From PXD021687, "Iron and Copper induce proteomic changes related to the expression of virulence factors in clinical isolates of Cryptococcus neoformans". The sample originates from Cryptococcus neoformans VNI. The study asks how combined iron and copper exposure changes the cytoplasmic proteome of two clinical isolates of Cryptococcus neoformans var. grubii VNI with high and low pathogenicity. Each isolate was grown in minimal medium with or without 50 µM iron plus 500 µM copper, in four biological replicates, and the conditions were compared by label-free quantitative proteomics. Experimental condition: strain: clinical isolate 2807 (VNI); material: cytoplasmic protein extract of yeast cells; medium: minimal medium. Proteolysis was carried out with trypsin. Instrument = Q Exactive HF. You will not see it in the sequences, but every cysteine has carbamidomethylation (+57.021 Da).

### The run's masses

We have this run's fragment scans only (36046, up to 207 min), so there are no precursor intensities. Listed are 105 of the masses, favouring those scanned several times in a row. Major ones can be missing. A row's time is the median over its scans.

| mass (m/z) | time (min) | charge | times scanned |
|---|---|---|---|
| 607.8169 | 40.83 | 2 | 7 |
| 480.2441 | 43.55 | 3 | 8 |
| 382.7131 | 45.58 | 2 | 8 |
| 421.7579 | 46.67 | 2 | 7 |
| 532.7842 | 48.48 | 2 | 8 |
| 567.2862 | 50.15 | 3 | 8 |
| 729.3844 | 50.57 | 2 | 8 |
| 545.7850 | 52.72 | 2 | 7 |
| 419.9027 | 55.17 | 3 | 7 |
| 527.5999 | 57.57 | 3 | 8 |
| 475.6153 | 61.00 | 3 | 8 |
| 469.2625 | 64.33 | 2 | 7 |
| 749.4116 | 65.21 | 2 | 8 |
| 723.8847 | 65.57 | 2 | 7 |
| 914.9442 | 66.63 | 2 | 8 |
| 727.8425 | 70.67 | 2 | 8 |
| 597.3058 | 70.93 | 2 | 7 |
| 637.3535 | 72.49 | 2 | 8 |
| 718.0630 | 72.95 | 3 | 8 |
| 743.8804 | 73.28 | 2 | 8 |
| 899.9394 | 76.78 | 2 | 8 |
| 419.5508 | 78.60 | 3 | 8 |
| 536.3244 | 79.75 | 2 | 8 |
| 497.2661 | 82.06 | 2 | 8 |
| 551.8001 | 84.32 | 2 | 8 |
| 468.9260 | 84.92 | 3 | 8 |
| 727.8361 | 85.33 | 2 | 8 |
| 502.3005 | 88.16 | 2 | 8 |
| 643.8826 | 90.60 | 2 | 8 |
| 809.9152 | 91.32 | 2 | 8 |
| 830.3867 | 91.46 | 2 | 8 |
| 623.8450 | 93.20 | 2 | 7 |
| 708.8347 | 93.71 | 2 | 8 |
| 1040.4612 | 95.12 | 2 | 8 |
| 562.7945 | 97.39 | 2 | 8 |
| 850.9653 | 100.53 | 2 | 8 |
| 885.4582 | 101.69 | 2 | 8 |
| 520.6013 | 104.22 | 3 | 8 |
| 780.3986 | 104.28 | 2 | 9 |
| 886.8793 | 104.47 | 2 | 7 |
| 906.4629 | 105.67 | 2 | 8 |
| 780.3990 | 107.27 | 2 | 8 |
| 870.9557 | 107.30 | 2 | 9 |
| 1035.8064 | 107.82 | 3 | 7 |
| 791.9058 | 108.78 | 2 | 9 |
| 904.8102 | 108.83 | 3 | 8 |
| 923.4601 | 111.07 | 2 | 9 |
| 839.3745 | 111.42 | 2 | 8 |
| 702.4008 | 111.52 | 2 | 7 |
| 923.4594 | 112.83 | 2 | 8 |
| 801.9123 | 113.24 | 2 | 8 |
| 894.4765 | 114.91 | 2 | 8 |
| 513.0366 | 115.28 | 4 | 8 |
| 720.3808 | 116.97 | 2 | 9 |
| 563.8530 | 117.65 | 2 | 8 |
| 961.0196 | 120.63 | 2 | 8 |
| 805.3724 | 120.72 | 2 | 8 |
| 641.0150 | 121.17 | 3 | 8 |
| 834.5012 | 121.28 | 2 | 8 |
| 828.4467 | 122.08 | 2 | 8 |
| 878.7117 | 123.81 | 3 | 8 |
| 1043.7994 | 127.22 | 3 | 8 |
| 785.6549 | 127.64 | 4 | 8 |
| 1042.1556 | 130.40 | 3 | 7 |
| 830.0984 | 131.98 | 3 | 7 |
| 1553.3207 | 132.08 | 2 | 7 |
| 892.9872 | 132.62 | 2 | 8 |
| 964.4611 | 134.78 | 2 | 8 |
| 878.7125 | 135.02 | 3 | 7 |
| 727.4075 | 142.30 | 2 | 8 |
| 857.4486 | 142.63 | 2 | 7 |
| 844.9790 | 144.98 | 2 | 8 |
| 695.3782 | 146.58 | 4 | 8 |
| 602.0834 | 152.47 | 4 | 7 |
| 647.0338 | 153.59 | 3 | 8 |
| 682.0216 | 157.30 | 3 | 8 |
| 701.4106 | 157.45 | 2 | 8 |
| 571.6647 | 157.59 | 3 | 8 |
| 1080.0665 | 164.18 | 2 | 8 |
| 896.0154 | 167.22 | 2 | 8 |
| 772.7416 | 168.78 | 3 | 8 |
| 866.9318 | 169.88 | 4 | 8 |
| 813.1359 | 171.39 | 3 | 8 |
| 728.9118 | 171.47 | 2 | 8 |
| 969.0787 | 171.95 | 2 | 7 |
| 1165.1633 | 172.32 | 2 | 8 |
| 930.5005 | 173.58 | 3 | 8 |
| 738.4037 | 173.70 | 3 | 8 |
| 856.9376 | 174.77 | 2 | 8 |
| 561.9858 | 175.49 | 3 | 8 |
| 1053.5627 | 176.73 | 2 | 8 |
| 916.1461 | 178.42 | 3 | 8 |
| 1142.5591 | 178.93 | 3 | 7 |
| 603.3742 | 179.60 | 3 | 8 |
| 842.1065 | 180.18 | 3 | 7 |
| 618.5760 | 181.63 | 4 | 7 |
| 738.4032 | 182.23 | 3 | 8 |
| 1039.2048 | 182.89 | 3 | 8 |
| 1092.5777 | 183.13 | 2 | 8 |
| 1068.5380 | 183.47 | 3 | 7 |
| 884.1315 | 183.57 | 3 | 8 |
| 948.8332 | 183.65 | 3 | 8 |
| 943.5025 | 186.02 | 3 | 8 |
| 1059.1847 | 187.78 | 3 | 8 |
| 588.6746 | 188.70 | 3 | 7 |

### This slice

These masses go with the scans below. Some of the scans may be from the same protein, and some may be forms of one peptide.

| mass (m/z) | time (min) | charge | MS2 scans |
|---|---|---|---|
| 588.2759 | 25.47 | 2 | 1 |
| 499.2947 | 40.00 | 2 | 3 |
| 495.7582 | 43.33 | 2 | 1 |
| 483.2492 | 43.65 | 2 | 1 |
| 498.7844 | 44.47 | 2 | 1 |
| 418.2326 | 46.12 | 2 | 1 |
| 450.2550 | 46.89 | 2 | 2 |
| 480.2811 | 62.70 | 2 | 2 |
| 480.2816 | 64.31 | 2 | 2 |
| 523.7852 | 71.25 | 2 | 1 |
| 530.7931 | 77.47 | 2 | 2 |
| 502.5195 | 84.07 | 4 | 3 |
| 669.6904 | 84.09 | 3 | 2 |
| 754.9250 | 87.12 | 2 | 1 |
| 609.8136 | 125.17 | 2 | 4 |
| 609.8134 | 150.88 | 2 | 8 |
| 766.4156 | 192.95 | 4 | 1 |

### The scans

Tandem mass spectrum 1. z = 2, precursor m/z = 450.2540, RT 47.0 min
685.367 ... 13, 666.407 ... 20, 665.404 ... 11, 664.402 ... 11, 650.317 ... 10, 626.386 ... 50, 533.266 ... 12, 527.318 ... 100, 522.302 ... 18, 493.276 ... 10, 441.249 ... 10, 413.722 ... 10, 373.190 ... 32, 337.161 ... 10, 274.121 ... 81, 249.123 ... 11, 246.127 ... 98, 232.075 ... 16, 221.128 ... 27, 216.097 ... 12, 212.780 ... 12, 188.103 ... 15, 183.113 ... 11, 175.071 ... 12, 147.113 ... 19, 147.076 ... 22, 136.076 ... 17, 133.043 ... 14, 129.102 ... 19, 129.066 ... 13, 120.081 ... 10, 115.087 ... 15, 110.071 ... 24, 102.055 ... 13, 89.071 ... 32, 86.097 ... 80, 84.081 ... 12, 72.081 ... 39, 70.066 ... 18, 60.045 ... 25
Annotation:
60.045 S immonium
70.066 P immonium
72.081 V immonium
84.081 K-NH3 immonium
86.097 L/I immonium
129.102 y1-H2O
133.043 a1
147.113 y1
246.127 a2
274.121 b2
373.190 b3
441.249 p-H2O++
527.318 y5
626.386 y6
Best hit: CLVPPSVK [0.90]
From: FAS1 domain-containing protein (CNAG_02685, J9VHV3)

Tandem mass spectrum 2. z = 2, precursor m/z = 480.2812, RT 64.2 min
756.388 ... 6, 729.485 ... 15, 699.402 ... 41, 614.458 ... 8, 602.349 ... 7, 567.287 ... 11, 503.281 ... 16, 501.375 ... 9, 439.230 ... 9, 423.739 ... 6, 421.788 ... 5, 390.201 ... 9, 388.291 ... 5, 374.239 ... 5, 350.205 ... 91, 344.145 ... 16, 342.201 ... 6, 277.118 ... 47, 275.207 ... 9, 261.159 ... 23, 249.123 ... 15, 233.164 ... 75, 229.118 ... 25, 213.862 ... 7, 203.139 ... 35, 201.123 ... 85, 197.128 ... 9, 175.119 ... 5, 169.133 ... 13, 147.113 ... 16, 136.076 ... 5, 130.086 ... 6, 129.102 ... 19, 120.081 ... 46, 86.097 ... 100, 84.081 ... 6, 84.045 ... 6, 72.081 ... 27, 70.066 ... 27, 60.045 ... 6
Annotation:
70.066 P immonium
72.081 V immonium
84.045 E-H2O immonium
84.081 K-NH3 immonium
86.097 L/I immonium
120.081 F immonium
129.102 y1-H2O
130.086 y1-NH3
147.113 y1
169.133 int PV-CO
197.128 int PV
201.123 int VE-CO
229.118 int VE
233.164 a2
261.159 b2
350.205 y7++
374.239 y4
423.739 y8++
503.281 y5
602.349 y6
699.402 y7
Best hit: LFPVEGAVK [0.99]
From: FAS1 domain-containing protein (CNAG_02685, J9VHV3)

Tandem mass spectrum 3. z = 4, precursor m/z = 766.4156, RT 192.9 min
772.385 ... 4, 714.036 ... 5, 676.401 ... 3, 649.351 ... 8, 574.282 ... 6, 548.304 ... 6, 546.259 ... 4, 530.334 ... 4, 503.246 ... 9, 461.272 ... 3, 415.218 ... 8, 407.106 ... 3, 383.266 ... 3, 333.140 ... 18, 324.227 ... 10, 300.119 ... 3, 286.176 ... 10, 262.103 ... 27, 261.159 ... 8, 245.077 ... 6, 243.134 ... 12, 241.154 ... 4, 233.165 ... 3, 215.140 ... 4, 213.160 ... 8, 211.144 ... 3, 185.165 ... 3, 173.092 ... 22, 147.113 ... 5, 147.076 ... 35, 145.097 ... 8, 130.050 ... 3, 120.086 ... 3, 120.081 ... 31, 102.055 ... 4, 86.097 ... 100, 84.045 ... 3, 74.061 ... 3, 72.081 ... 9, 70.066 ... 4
Annotation:
70.066 P immonium
72.081 V immonium
74.061 y1++
84.045 E-H2O immonium
86.097 L/I immonium
102.055 E immonium
120.081 F immonium
147.113 y1
211.144 b2
215.140 int TL
233.165 int LF-CO
243.134 int EL
245.077 int DE
261.159 int LF
300.119 int PDS
324.227 b3
461.272 y4
548.304 y5
649.351 y6
676.401 b7
772.385 y14++
Best hit: PLIPPASILDELFLFPDSFSTLTSSVQK [0.90]
From: FAS1 domain-containing protein (CNAG_02685, J9VHV3)

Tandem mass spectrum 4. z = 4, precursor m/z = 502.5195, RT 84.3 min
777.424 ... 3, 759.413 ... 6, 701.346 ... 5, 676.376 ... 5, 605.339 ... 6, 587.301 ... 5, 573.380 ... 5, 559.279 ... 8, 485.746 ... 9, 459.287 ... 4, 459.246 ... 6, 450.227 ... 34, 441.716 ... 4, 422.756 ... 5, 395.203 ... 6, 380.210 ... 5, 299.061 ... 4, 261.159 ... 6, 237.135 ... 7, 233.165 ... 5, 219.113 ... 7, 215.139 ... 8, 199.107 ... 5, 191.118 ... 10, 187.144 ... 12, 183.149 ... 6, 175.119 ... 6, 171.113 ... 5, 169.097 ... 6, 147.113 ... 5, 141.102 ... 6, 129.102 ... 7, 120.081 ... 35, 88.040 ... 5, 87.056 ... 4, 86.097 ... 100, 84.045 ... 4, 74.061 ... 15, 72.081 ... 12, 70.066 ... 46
Annotation:
70.066 P immonium
72.081 V immonium
74.061 T immonium
86.097 L/I immonium
87.056 N immonium
120.081 F immonium
141.102 int AP-CO
169.097 int AP
171.113 int TP-CO
175.119 y1
187.144 int TL-CO
191.118 int FA-CO
199.107 int TP
215.139 int TL
219.113 int FA
233.165 int LF-CO
237.135 b2
261.159 int LF
380.210 b8-H2O++
395.203 b4
441.716 y8-NH3++
450.227 y8++
459.246 y3
485.746 y9++
559.279 y10++
587.301 y5
605.339 b6
676.376 b7
701.346 y6
759.413 b8-H2O
777.424 b8
Best hit: VHGTPLATLFAPTNGAFHR [0.99]
From: FAS1 domain-containing protein (CNAG_02685, J9VHV3)

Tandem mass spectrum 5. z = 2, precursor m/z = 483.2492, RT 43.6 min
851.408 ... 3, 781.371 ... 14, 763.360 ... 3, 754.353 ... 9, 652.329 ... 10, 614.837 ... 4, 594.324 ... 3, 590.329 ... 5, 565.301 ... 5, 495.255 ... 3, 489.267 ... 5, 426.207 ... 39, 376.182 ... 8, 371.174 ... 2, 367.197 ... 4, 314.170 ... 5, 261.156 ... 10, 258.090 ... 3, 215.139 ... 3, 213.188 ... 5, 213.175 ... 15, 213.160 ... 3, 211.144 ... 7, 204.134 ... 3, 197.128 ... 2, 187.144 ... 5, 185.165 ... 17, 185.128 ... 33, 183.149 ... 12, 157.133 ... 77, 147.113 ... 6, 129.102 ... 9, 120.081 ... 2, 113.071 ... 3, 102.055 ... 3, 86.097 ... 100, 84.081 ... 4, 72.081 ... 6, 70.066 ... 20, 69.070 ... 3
Annotation:
84.081 K-NH3 immonium
86.097 L/I immonium
102.055 E immonium
129.102 y1-H2O
147.113 y1
157.133 a2
185.128 b2
261.156 y2
314.170 b3
376.182 y3
489.267 y4
652.329 y5
763.360 y6-H2O
781.371 y6
Best hit: AIEYLDNK [0.99]
From: FAS1 domain-containing protein (CNAG_02685, J9VHV3)
Another precursor seems to contribute: LPCVQYGK (2+, m/z 482.75): y2 204.134, b2 211.144, y3 367.197, b3 371.174, y4 495.255, y5 594.324, y6 754.353, y7 851.408

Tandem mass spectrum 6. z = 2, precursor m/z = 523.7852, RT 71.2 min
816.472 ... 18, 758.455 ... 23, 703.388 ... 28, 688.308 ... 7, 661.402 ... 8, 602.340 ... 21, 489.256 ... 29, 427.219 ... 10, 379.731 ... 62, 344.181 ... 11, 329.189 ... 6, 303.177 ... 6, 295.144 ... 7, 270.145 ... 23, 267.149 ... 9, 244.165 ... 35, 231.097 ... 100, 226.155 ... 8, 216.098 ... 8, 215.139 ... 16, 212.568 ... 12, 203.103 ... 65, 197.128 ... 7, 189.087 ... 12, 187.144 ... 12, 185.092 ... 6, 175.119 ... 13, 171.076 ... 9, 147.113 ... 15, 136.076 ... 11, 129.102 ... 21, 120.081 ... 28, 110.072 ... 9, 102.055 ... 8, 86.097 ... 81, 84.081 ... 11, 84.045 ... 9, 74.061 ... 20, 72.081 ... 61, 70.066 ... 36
Annotation:
74.061 a1
84.045 E-H2O immonium
86.097 L/I immonium
102.055 E immonium
175.119 y1
187.144 int LT-CO
197.128 int LT-H2O
203.103 a2
215.139 int LT
231.097 b2
303.177 y2
344.181 b3
427.219 b4-H2O
489.256 y3
602.340 y4
703.388 y5
816.472 y6
Best hit: TELTIWQR [0.99]
From: FAS1 domain-containing protein (CNAG_02685, J9VHV3)

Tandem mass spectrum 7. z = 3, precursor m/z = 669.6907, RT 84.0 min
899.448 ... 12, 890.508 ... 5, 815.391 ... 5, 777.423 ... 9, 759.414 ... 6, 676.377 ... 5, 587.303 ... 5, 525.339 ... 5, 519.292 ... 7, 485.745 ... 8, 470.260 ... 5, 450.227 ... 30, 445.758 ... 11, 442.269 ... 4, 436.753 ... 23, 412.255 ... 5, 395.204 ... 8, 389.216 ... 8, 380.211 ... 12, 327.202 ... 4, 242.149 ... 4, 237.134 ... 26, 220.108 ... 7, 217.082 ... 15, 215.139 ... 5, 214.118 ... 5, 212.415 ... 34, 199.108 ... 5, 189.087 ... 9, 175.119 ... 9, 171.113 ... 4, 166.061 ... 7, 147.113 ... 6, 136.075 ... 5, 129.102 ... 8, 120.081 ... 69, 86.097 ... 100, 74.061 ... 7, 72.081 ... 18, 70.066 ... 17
Same neutral mass as scan 4, in a different charge state and at about the same time. Shared peaks include scan 4's b2, b4, b7, b8, y1, y5, y8++ and y9++.
Annotation:
70.066 P immonium
72.081 V immonium
74.061 T immonium
86.097 L/I immonium
120.081 F immonium
171.113 int TP-CO
175.119 y1
199.108 int TP
215.139 int TL
237.134 b2
380.211 b8-H2O++
389.216 b8++
395.204 b4
436.753 b9-H2O++
445.758 b9++
450.227 y8++
485.745 y9++
519.292 b10++
587.303 y5
676.377 b7
759.414 b8-H2O
777.423 b8
890.508 b9
899.448 y8
Best hit: VHGTPLATLFAPTNGAFHR [0.99]
From: FAS1 domain-containing protein (CNAG_02685, J9VHV3)

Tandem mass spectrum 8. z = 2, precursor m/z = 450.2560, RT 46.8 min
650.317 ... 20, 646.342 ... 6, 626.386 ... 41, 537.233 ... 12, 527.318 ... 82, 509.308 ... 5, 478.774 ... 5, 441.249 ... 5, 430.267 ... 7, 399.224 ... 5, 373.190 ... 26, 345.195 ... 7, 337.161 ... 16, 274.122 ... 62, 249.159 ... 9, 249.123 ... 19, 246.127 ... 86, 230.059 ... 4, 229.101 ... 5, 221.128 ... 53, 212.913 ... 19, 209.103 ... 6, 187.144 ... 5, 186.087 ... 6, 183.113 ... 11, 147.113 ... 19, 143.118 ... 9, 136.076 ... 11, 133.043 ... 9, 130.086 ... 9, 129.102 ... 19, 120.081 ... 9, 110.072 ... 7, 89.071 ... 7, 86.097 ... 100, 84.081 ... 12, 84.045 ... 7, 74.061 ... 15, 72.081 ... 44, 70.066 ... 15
Same precursor as scan 1 and at about the same time. The peaks in common include that scan's b2, b3, y1, y5 and y6.
Annotation:
70.066 P immonium
72.081 V immonium
84.081 K-NH3 immonium
86.097 L/I immonium
129.102 y1-H2O
130.086 y1-NH3
133.043 a1
147.113 y1
246.127 a2
274.122 b2
345.195 a3
373.190 b3
430.267 y4
441.249 p-H2O++
509.308 y5-H2O
527.318 y5
626.386 y6
Best hit: CLVPPSVK [0.99]
From: FAS1 domain-containing protein (CNAG_02685, J9VHV3)

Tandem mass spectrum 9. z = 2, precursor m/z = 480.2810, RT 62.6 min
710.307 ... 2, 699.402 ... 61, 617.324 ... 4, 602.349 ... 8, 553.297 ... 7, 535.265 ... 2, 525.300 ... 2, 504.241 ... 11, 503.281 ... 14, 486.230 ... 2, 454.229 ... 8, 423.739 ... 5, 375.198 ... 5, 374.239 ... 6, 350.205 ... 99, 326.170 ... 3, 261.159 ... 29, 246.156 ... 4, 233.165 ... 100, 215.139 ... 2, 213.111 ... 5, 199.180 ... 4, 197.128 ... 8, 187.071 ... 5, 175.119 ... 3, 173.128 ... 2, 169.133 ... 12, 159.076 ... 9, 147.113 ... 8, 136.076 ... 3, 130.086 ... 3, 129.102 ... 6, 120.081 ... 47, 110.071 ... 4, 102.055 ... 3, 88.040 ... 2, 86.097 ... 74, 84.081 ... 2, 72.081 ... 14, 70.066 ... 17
Same precursor as scan 2, but 2 min earlier. Recurring here: that scan's b2, y1, y4, y5, y6, y7, y7++ and y8++.
Annotation:
70.066 P immonium
72.081 V immonium
84.081 K-NH3 immonium
86.097 L/I immonium
102.055 E immonium
120.081 F immonium
129.102 y1-H2O
130.086 y1-NH3
147.113 y1
169.133 int PV-CO
197.128 int PV
233.165 a2
261.159 b2
326.170 int PVE
350.205 y7++
374.239 y4
423.739 y8++
454.229 int PVEGA
503.281 y5
553.297 int PVEGAV
602.349 y6
699.402 y7
Best hit: LFPVEGAVK [0.99]
From: FAS1 domain-containing protein (CNAG_02685, J9VHV3)
Another precursor seems to contribute: DAALHDSLLEEAR (3+, m/z 480.58): y1 175.119, b2 187.071, y2 246.156, y3 375.198, y4 504.241, y5 617.324, b7 710.307

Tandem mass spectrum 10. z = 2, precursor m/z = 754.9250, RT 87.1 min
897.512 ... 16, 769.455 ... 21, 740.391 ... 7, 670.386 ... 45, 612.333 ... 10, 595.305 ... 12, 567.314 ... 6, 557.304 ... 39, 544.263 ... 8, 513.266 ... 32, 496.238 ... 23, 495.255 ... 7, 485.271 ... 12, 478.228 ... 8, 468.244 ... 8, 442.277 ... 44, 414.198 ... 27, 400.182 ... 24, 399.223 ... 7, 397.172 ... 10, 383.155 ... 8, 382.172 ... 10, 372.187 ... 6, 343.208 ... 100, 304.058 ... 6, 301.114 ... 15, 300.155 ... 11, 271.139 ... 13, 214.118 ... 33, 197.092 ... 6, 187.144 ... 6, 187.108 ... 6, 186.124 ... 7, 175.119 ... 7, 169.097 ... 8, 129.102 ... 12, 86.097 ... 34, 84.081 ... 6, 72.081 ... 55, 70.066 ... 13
Annotation:
70.066 P immonium
72.081 V immonium
86.097 L/I immonium
169.097 int PA
175.119 y1
186.124 a2
197.092 b2-NH3
214.118 b2
271.139 b3
300.155 int GEL
301.114 int NGE
343.208 y3
372.187 a4
382.172 b4-H2O
383.155 b4-NH3
399.223 int GELV
400.182 b4
414.198 int NGEL
442.277 y4
485.271 a5
495.255 b5-H2O
496.238 b5-NH3
513.266 b5
557.304 y5
595.305 b6-NH3
612.333 b6
670.386 y6
740.391 b7
769.455 y7
897.512 y8
Best hit: VNGELVQVIDVPAR [0.98]
From: FAS1 domain-containing protein (CNAG_02685, J9VHV3)

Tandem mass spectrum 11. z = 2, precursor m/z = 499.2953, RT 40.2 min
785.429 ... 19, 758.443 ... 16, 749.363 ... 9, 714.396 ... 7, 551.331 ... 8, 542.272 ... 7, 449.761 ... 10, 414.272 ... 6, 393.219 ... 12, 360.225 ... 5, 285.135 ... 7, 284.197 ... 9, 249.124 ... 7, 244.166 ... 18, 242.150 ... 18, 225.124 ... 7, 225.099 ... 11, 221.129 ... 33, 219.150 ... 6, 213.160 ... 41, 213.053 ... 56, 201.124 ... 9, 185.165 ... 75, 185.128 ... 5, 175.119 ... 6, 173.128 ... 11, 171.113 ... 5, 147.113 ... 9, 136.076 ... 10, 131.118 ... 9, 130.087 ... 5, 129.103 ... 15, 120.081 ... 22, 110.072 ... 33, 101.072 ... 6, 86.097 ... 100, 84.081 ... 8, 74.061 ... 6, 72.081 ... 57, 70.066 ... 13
Annotation:
70.066 P immonium
72.081 V immonium
84.081 K-NH3 immonium
86.097 L/I immonium
110.072 H immonium
129.103 y1-H2O
130.087 y1-NH3
136.076 Y immonium
147.113 y1
171.113 int GL
185.128 int LA
185.165 a2
213.160 b2
244.166 y2
284.197 b3
393.219 y7++
414.272 y4
449.761 y8++
551.331 y5
714.396 y6
785.429 y7
Best hit: VLAYHGLPK [0.99]
From: FAS1 domain-containing protein (CNAG_02685, J9VHV3)

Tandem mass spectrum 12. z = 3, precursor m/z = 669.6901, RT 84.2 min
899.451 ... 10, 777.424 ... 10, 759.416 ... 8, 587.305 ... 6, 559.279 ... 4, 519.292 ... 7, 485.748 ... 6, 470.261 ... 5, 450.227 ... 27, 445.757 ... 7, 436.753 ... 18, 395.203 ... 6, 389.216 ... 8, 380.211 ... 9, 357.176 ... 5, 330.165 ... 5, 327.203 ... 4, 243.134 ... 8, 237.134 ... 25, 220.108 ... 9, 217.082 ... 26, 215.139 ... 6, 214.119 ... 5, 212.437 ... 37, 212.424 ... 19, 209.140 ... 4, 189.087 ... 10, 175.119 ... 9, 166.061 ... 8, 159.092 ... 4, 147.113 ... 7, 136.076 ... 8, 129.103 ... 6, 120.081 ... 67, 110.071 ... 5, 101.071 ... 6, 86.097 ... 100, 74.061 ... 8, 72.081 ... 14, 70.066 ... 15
Same neutral mass as scan 4, in a different charge state and at about the same time. Shared peaks include scan 4's b2, b4, b8, y1, y5, y8++, y9++ and y10++.
Annotation:
70.066 P immonium
72.081 V immonium
74.061 T immonium
86.097 L/I immonium
110.071 H immonium
120.081 F immonium
175.119 y1
209.140 a2
215.139 int TL
237.134 b2
380.211 b8-H2O++
389.216 b8++
395.203 b4
436.753 b9-H2O++
445.757 b9++
450.227 y8++
485.748 y9++
519.292 b10++
559.279 y10++
587.305 y5
759.416 b8-H2O
777.424 b8
899.451 y8
Best hit: VHGTPLATLFAPTNGAFHR [0.90]
From: FAS1 domain-containing protein (CNAG_02685, J9VHV3)

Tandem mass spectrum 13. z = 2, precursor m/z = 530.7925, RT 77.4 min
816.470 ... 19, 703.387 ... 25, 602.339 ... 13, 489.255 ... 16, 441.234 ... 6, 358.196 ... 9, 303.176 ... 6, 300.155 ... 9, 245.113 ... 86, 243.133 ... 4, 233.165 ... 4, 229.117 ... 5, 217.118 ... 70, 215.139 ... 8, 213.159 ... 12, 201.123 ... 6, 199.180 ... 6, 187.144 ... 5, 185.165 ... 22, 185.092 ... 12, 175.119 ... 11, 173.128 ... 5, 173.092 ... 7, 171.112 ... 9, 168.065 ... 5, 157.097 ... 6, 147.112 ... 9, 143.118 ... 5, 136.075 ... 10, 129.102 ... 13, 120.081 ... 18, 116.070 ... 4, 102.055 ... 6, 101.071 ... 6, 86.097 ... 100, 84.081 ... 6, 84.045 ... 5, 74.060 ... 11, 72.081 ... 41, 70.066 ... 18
Against scan 6, this peptide measures about 14.01 Da heavier. Recurring here: scan 6's y1, y2, y3, y4, y5 and y6. Moved by the same mass: scan 6's b2 to 245.113, b3 to 358.196.
Annotation:
74.060 a1
84.045 Q-NH3 immonium
86.097 L/I immonium
101.071 Q immonium
175.119 y1
187.144 int LT-CO
215.139 int LT
217.118 a2
245.113 b2
303.176 y2
358.196 b3
441.234 b4-H2O
489.255 y3
602.339 y4
703.387 y5
816.470 y6
Best hit: TE(+14.02)LTIWQR [0.90]
From: FAS1 domain-containing protein (CNAG_02685, J9VHV3)

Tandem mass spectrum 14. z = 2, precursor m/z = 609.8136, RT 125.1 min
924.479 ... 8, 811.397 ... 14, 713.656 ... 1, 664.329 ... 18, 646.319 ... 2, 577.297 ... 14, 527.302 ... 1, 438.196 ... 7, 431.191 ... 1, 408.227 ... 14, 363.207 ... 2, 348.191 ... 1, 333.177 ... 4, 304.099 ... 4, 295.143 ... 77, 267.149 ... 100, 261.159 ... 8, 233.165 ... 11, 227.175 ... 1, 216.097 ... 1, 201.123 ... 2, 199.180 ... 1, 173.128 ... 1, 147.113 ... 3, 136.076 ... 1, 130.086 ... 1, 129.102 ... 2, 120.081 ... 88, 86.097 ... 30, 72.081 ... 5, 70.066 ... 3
Annotation:
70.066 P immonium
86.097 L/I immonium
120.081 F immonium
129.102 y1-H2O
130.086 y1-NH3
147.113 y1
233.165 int FL-CO
261.159 int FL
267.149 a2
295.143 b2
333.177 y3
348.191 int LFS
408.227 b3
431.191 int PFGE
577.297 y5
646.319 y6-H2O
664.329 y6
811.397 y7
924.479 y8
Best hit: FFLFSPFGEK [0.99]
From: FAS1 domain-containing protein (CNAG_02685, J9VHV3)

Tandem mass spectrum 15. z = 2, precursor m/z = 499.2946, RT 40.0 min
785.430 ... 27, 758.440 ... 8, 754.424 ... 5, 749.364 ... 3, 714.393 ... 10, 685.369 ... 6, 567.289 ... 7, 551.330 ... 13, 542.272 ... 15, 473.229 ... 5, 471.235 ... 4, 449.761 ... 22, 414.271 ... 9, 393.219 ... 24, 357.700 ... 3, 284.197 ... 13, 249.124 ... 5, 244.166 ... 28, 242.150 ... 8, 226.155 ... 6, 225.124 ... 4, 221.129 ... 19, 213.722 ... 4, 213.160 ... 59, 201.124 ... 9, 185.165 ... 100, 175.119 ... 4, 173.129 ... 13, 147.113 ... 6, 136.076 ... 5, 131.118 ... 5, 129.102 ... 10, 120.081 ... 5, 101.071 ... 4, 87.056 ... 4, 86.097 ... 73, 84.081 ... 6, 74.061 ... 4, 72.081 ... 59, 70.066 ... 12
The same precursor as scan 11 and at about the same time. Shared peaks include scan 11's y1, y2, y4, y5, y6, y7, y7++ and y8++.
Annotation:
70.066 P immonium
72.081 V immonium
84.081 K-NH3 immonium
86.097 L/I immonium
129.102 y1-H2O
136.076 Y immonium
147.113 y1
185.165 a2
213.160 b2
226.155 y2-H2O
244.166 y2
284.197 b3
357.700 y6++
393.219 y7++
414.271 y4
449.761 y8++
471.235 int YHGL
551.330 y5
714.393 y6
754.424 b7
785.430 y7
Best hit: VLAYHGLPK [0.99]
From: FAS1 domain-containing protein (CNAG_02685, J9VHV3)

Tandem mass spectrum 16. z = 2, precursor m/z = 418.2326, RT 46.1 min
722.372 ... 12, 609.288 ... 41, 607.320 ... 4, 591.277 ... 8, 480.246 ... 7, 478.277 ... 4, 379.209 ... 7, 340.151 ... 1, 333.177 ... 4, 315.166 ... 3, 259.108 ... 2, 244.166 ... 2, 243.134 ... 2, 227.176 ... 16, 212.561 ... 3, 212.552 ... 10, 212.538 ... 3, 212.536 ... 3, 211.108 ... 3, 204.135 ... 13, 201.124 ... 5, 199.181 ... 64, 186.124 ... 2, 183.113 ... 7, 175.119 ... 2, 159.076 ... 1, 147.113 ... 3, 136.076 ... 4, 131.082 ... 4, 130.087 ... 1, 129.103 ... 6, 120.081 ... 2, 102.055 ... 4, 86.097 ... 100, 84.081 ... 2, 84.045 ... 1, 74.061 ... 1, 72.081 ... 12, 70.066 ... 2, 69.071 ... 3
Annotation:
84.045 E-H2O immonium
84.081 K-NH3 immonium
86.097 L/I immonium
102.055 E immonium
120.081 F immonium
129.103 y1-H2O
130.087 y1-NH3
147.113 y1
186.124 y2-H2O
199.181 a2
204.135 y2
227.176 b2
243.134 int IE
315.166 y3-H2O
333.177 y3
480.246 y4
591.277 y5-H2O
609.288 y5
722.372 y6
Best hit: IIEFEGK [0.99]
From: FAS1 domain-containing protein (CNAG_02685, J9VHV3)

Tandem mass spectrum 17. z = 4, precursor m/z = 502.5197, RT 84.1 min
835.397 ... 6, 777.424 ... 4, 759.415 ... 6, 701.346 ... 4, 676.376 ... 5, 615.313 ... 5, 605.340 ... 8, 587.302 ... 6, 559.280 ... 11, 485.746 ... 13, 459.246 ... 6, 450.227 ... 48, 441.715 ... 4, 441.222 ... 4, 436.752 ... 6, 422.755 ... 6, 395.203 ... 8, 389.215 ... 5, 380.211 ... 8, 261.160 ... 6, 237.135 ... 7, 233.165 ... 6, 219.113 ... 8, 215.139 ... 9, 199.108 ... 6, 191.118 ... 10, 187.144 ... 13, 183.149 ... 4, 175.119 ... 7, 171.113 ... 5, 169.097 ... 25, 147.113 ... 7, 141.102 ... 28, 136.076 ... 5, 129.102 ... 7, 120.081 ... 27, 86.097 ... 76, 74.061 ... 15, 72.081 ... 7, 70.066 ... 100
Same neutral mass as scan 7, at another charge and at about the same time. The peaks in common include that scan's b4, b7, b8, b8++, y1, y5, y8++ and y9++.
Annotation:
70.066 P immonium
72.081 V immonium
74.061 T immonium
86.097 L/I immonium
120.081 F immonium
141.102 int AP-CO
169.097 int AP
171.113 int TP-CO
175.119 y1
187.144 int TL-CO
191.118 int FA-CO
199.108 int TP
215.139 int TL
219.113 int FA
233.165 int LF-CO
237.135 b2
261.160 int LF
380.211 b8-H2O++
389.215 b8++
395.203 b4
436.752 b9-H2O++
441.222 y8-H2O++
441.715 y8-NH3++
450.227 y8++
459.246 y3
485.746 y9++
559.280 y10++
587.302 y5
605.340 b6
676.376 b7
701.346 y6
759.415 b8-H2O
777.424 b8
Best hit: VHGTPLATLFAPTNGAFHR [0.99]
From: FAS1 domain-containing protein (CNAG_02685, J9VHV3)

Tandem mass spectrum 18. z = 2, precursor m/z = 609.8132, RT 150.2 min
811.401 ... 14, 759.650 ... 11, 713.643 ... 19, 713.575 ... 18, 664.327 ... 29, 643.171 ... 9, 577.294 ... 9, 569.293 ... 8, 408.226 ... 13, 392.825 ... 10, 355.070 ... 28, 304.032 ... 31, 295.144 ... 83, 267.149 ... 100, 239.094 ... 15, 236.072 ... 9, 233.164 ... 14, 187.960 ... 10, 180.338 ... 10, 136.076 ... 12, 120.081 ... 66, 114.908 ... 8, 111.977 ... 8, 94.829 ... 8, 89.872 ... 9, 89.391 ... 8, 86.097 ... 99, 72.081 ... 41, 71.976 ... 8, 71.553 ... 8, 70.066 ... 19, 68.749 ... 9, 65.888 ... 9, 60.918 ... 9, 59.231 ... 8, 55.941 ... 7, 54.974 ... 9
The same precursor as scan 14, but 25 min later. Shared peaks include that scan's b2, b3, y5, y6 and y7.
Annotation:
70.066 P immonium
86.097 L/I immonium
120.081 F immonium
267.149 a2
295.144 b2
408.226 b3
577.294 y5
664.327 y6
811.401 y7
Best hit: FFLFSPFGEK [0.90]
From: FAS1 domain-containing protein (CNAG_02685, J9VHV3)

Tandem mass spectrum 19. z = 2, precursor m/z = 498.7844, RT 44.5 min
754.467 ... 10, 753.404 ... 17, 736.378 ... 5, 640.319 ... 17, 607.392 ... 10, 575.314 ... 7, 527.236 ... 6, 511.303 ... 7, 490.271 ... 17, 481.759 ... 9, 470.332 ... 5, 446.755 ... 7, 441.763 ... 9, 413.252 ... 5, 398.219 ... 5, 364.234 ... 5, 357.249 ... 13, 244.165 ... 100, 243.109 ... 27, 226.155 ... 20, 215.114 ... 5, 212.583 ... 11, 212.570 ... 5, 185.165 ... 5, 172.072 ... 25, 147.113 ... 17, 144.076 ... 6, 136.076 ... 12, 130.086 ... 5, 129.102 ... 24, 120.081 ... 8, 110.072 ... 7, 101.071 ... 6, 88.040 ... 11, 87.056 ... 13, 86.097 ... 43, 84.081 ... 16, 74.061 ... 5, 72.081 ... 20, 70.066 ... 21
Annotation:
70.066 P immonium
84.081 K-NH3 immonium
86.097 L/I immonium
87.056 a1
110.072 H immonium
120.081 F immonium
129.102 y1-H2O
130.086 y1-NH3
144.076 a2
147.113 y1
172.072 b2
215.114 a3
226.155 y2-H2O
243.109 b3
244.165 y2
357.249 y3
364.234 int HII
398.219 int FHI
413.252 y7++
441.763 y8++
470.332 y4
490.271 p-NH3++
511.303 int FHII
527.236 b5
607.392 y5
640.319 b6
736.378 b7-NH3
753.404 b7
754.467 y6
Best hit: NGAFHIIPK [0.99]
From: FAS1 domain-containing protein (CNAG_02685, J9VHV3)

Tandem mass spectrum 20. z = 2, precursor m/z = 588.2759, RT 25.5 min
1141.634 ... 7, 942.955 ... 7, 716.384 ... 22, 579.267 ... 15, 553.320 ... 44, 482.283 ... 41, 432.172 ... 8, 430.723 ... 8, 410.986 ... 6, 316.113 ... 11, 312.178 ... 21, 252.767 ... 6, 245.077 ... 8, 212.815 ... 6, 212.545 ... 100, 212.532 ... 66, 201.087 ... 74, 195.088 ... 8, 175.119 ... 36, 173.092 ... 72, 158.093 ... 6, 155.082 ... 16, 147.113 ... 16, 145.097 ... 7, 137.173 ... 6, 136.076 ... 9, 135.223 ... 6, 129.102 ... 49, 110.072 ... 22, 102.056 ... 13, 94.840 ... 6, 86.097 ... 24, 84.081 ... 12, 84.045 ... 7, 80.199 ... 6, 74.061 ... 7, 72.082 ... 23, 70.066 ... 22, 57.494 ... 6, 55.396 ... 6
Annotation:
84.045 E-H2O immonium
86.097 L/I immonium
102.056 E immonium
110.072 H immonium
136.076 Y immonium
158.093 y1-NH3
173.092 a2
175.119 y1
201.087 b2
245.077 int ED
312.178 y2
316.113 b3
430.723 y8++
482.283 y4
553.320 y5
579.267 p-H2O++
716.384 y6
Best hit: AEDGSYAGLHR [0.99]
From: FAS1 domain-containing protein (CNAG_02685, J9VHV3)

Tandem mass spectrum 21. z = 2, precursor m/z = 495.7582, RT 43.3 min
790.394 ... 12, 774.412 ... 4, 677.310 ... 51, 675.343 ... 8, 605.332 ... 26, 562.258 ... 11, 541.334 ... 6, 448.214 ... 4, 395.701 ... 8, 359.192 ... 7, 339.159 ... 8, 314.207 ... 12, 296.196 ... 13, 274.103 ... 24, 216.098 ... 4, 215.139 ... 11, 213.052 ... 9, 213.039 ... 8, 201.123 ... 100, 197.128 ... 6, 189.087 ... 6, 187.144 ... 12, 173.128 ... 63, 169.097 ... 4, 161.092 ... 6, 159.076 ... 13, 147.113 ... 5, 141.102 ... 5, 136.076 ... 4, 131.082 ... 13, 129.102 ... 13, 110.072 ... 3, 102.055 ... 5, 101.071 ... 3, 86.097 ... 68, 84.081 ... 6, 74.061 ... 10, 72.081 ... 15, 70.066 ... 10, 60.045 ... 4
Annotation: none made
Best hit: unidentified

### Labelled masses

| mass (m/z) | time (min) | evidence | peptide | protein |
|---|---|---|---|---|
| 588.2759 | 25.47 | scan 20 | AEDGSYAGLHR | FAS1 domain-containing protein (J9VHV3) |
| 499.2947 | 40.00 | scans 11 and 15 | VLAYHGLPK | FAS1 domain-containing protein (J9VHV3) |
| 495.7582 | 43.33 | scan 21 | unlabelled | - |
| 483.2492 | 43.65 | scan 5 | AIEYLDNK | FAS1 domain-containing protein (J9VHV3) |
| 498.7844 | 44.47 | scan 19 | NGAFHIIPK | FAS1 domain-containing protein (J9VHV3) |
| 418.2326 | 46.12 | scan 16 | IIEFEGK | FAS1 domain-containing protein (J9VHV3) |
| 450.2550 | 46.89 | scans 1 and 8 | CLVPPSVK | FAS1 domain-containing protein (J9VHV3) |
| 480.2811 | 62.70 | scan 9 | LFPVEGAVK | FAS1 domain-containing protein (J9VHV3) |
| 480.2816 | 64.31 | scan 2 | LFPVEGAVK | FAS1 domain-containing protein (J9VHV3) |
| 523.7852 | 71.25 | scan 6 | TELTIWQR | FAS1 domain-containing protein (J9VHV3) |
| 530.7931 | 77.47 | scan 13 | TE(+14.02)LTIWQR | FAS1 domain-containing protein (J9VHV3) |
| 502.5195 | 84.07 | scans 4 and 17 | VHGTPLATLFAPTNGAFHR | FAS1 domain-containing protein (J9VHV3) |
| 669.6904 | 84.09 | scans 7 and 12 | VHGTPLATLFAPTNGAFHR | FAS1 domain-containing protein (J9VHV3) |
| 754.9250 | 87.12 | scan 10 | VNGELVQVIDVPAR | FAS1 domain-containing protein (J9VHV3) |
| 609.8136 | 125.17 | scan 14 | FFLFSPFGEK | FAS1 domain-containing protein (J9VHV3) |
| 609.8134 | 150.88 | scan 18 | FFLFSPFGEK | FAS1 domain-containing protein (J9VHV3) |
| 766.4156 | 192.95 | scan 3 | PLIPPASILDELFLFPDSFSTLTSSVQK | FAS1 domain-containing protein (J9VHV3) |

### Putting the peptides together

- Scans 1, 2, 3, 4, 5, 6, 7, 8, 9, 10, 11, 12, 13, 14, 15, 16, 17, 18, 19 and 20: 12 peptides of FAS1 domain-containing protein (CNAG_02685, J9VHV3). These scans cover residues 73-80, 94-108, 198-206, 225-235, 242-249, 274-301, 322-340, 347-356, 426-434 and 439-461 of its 502 residues.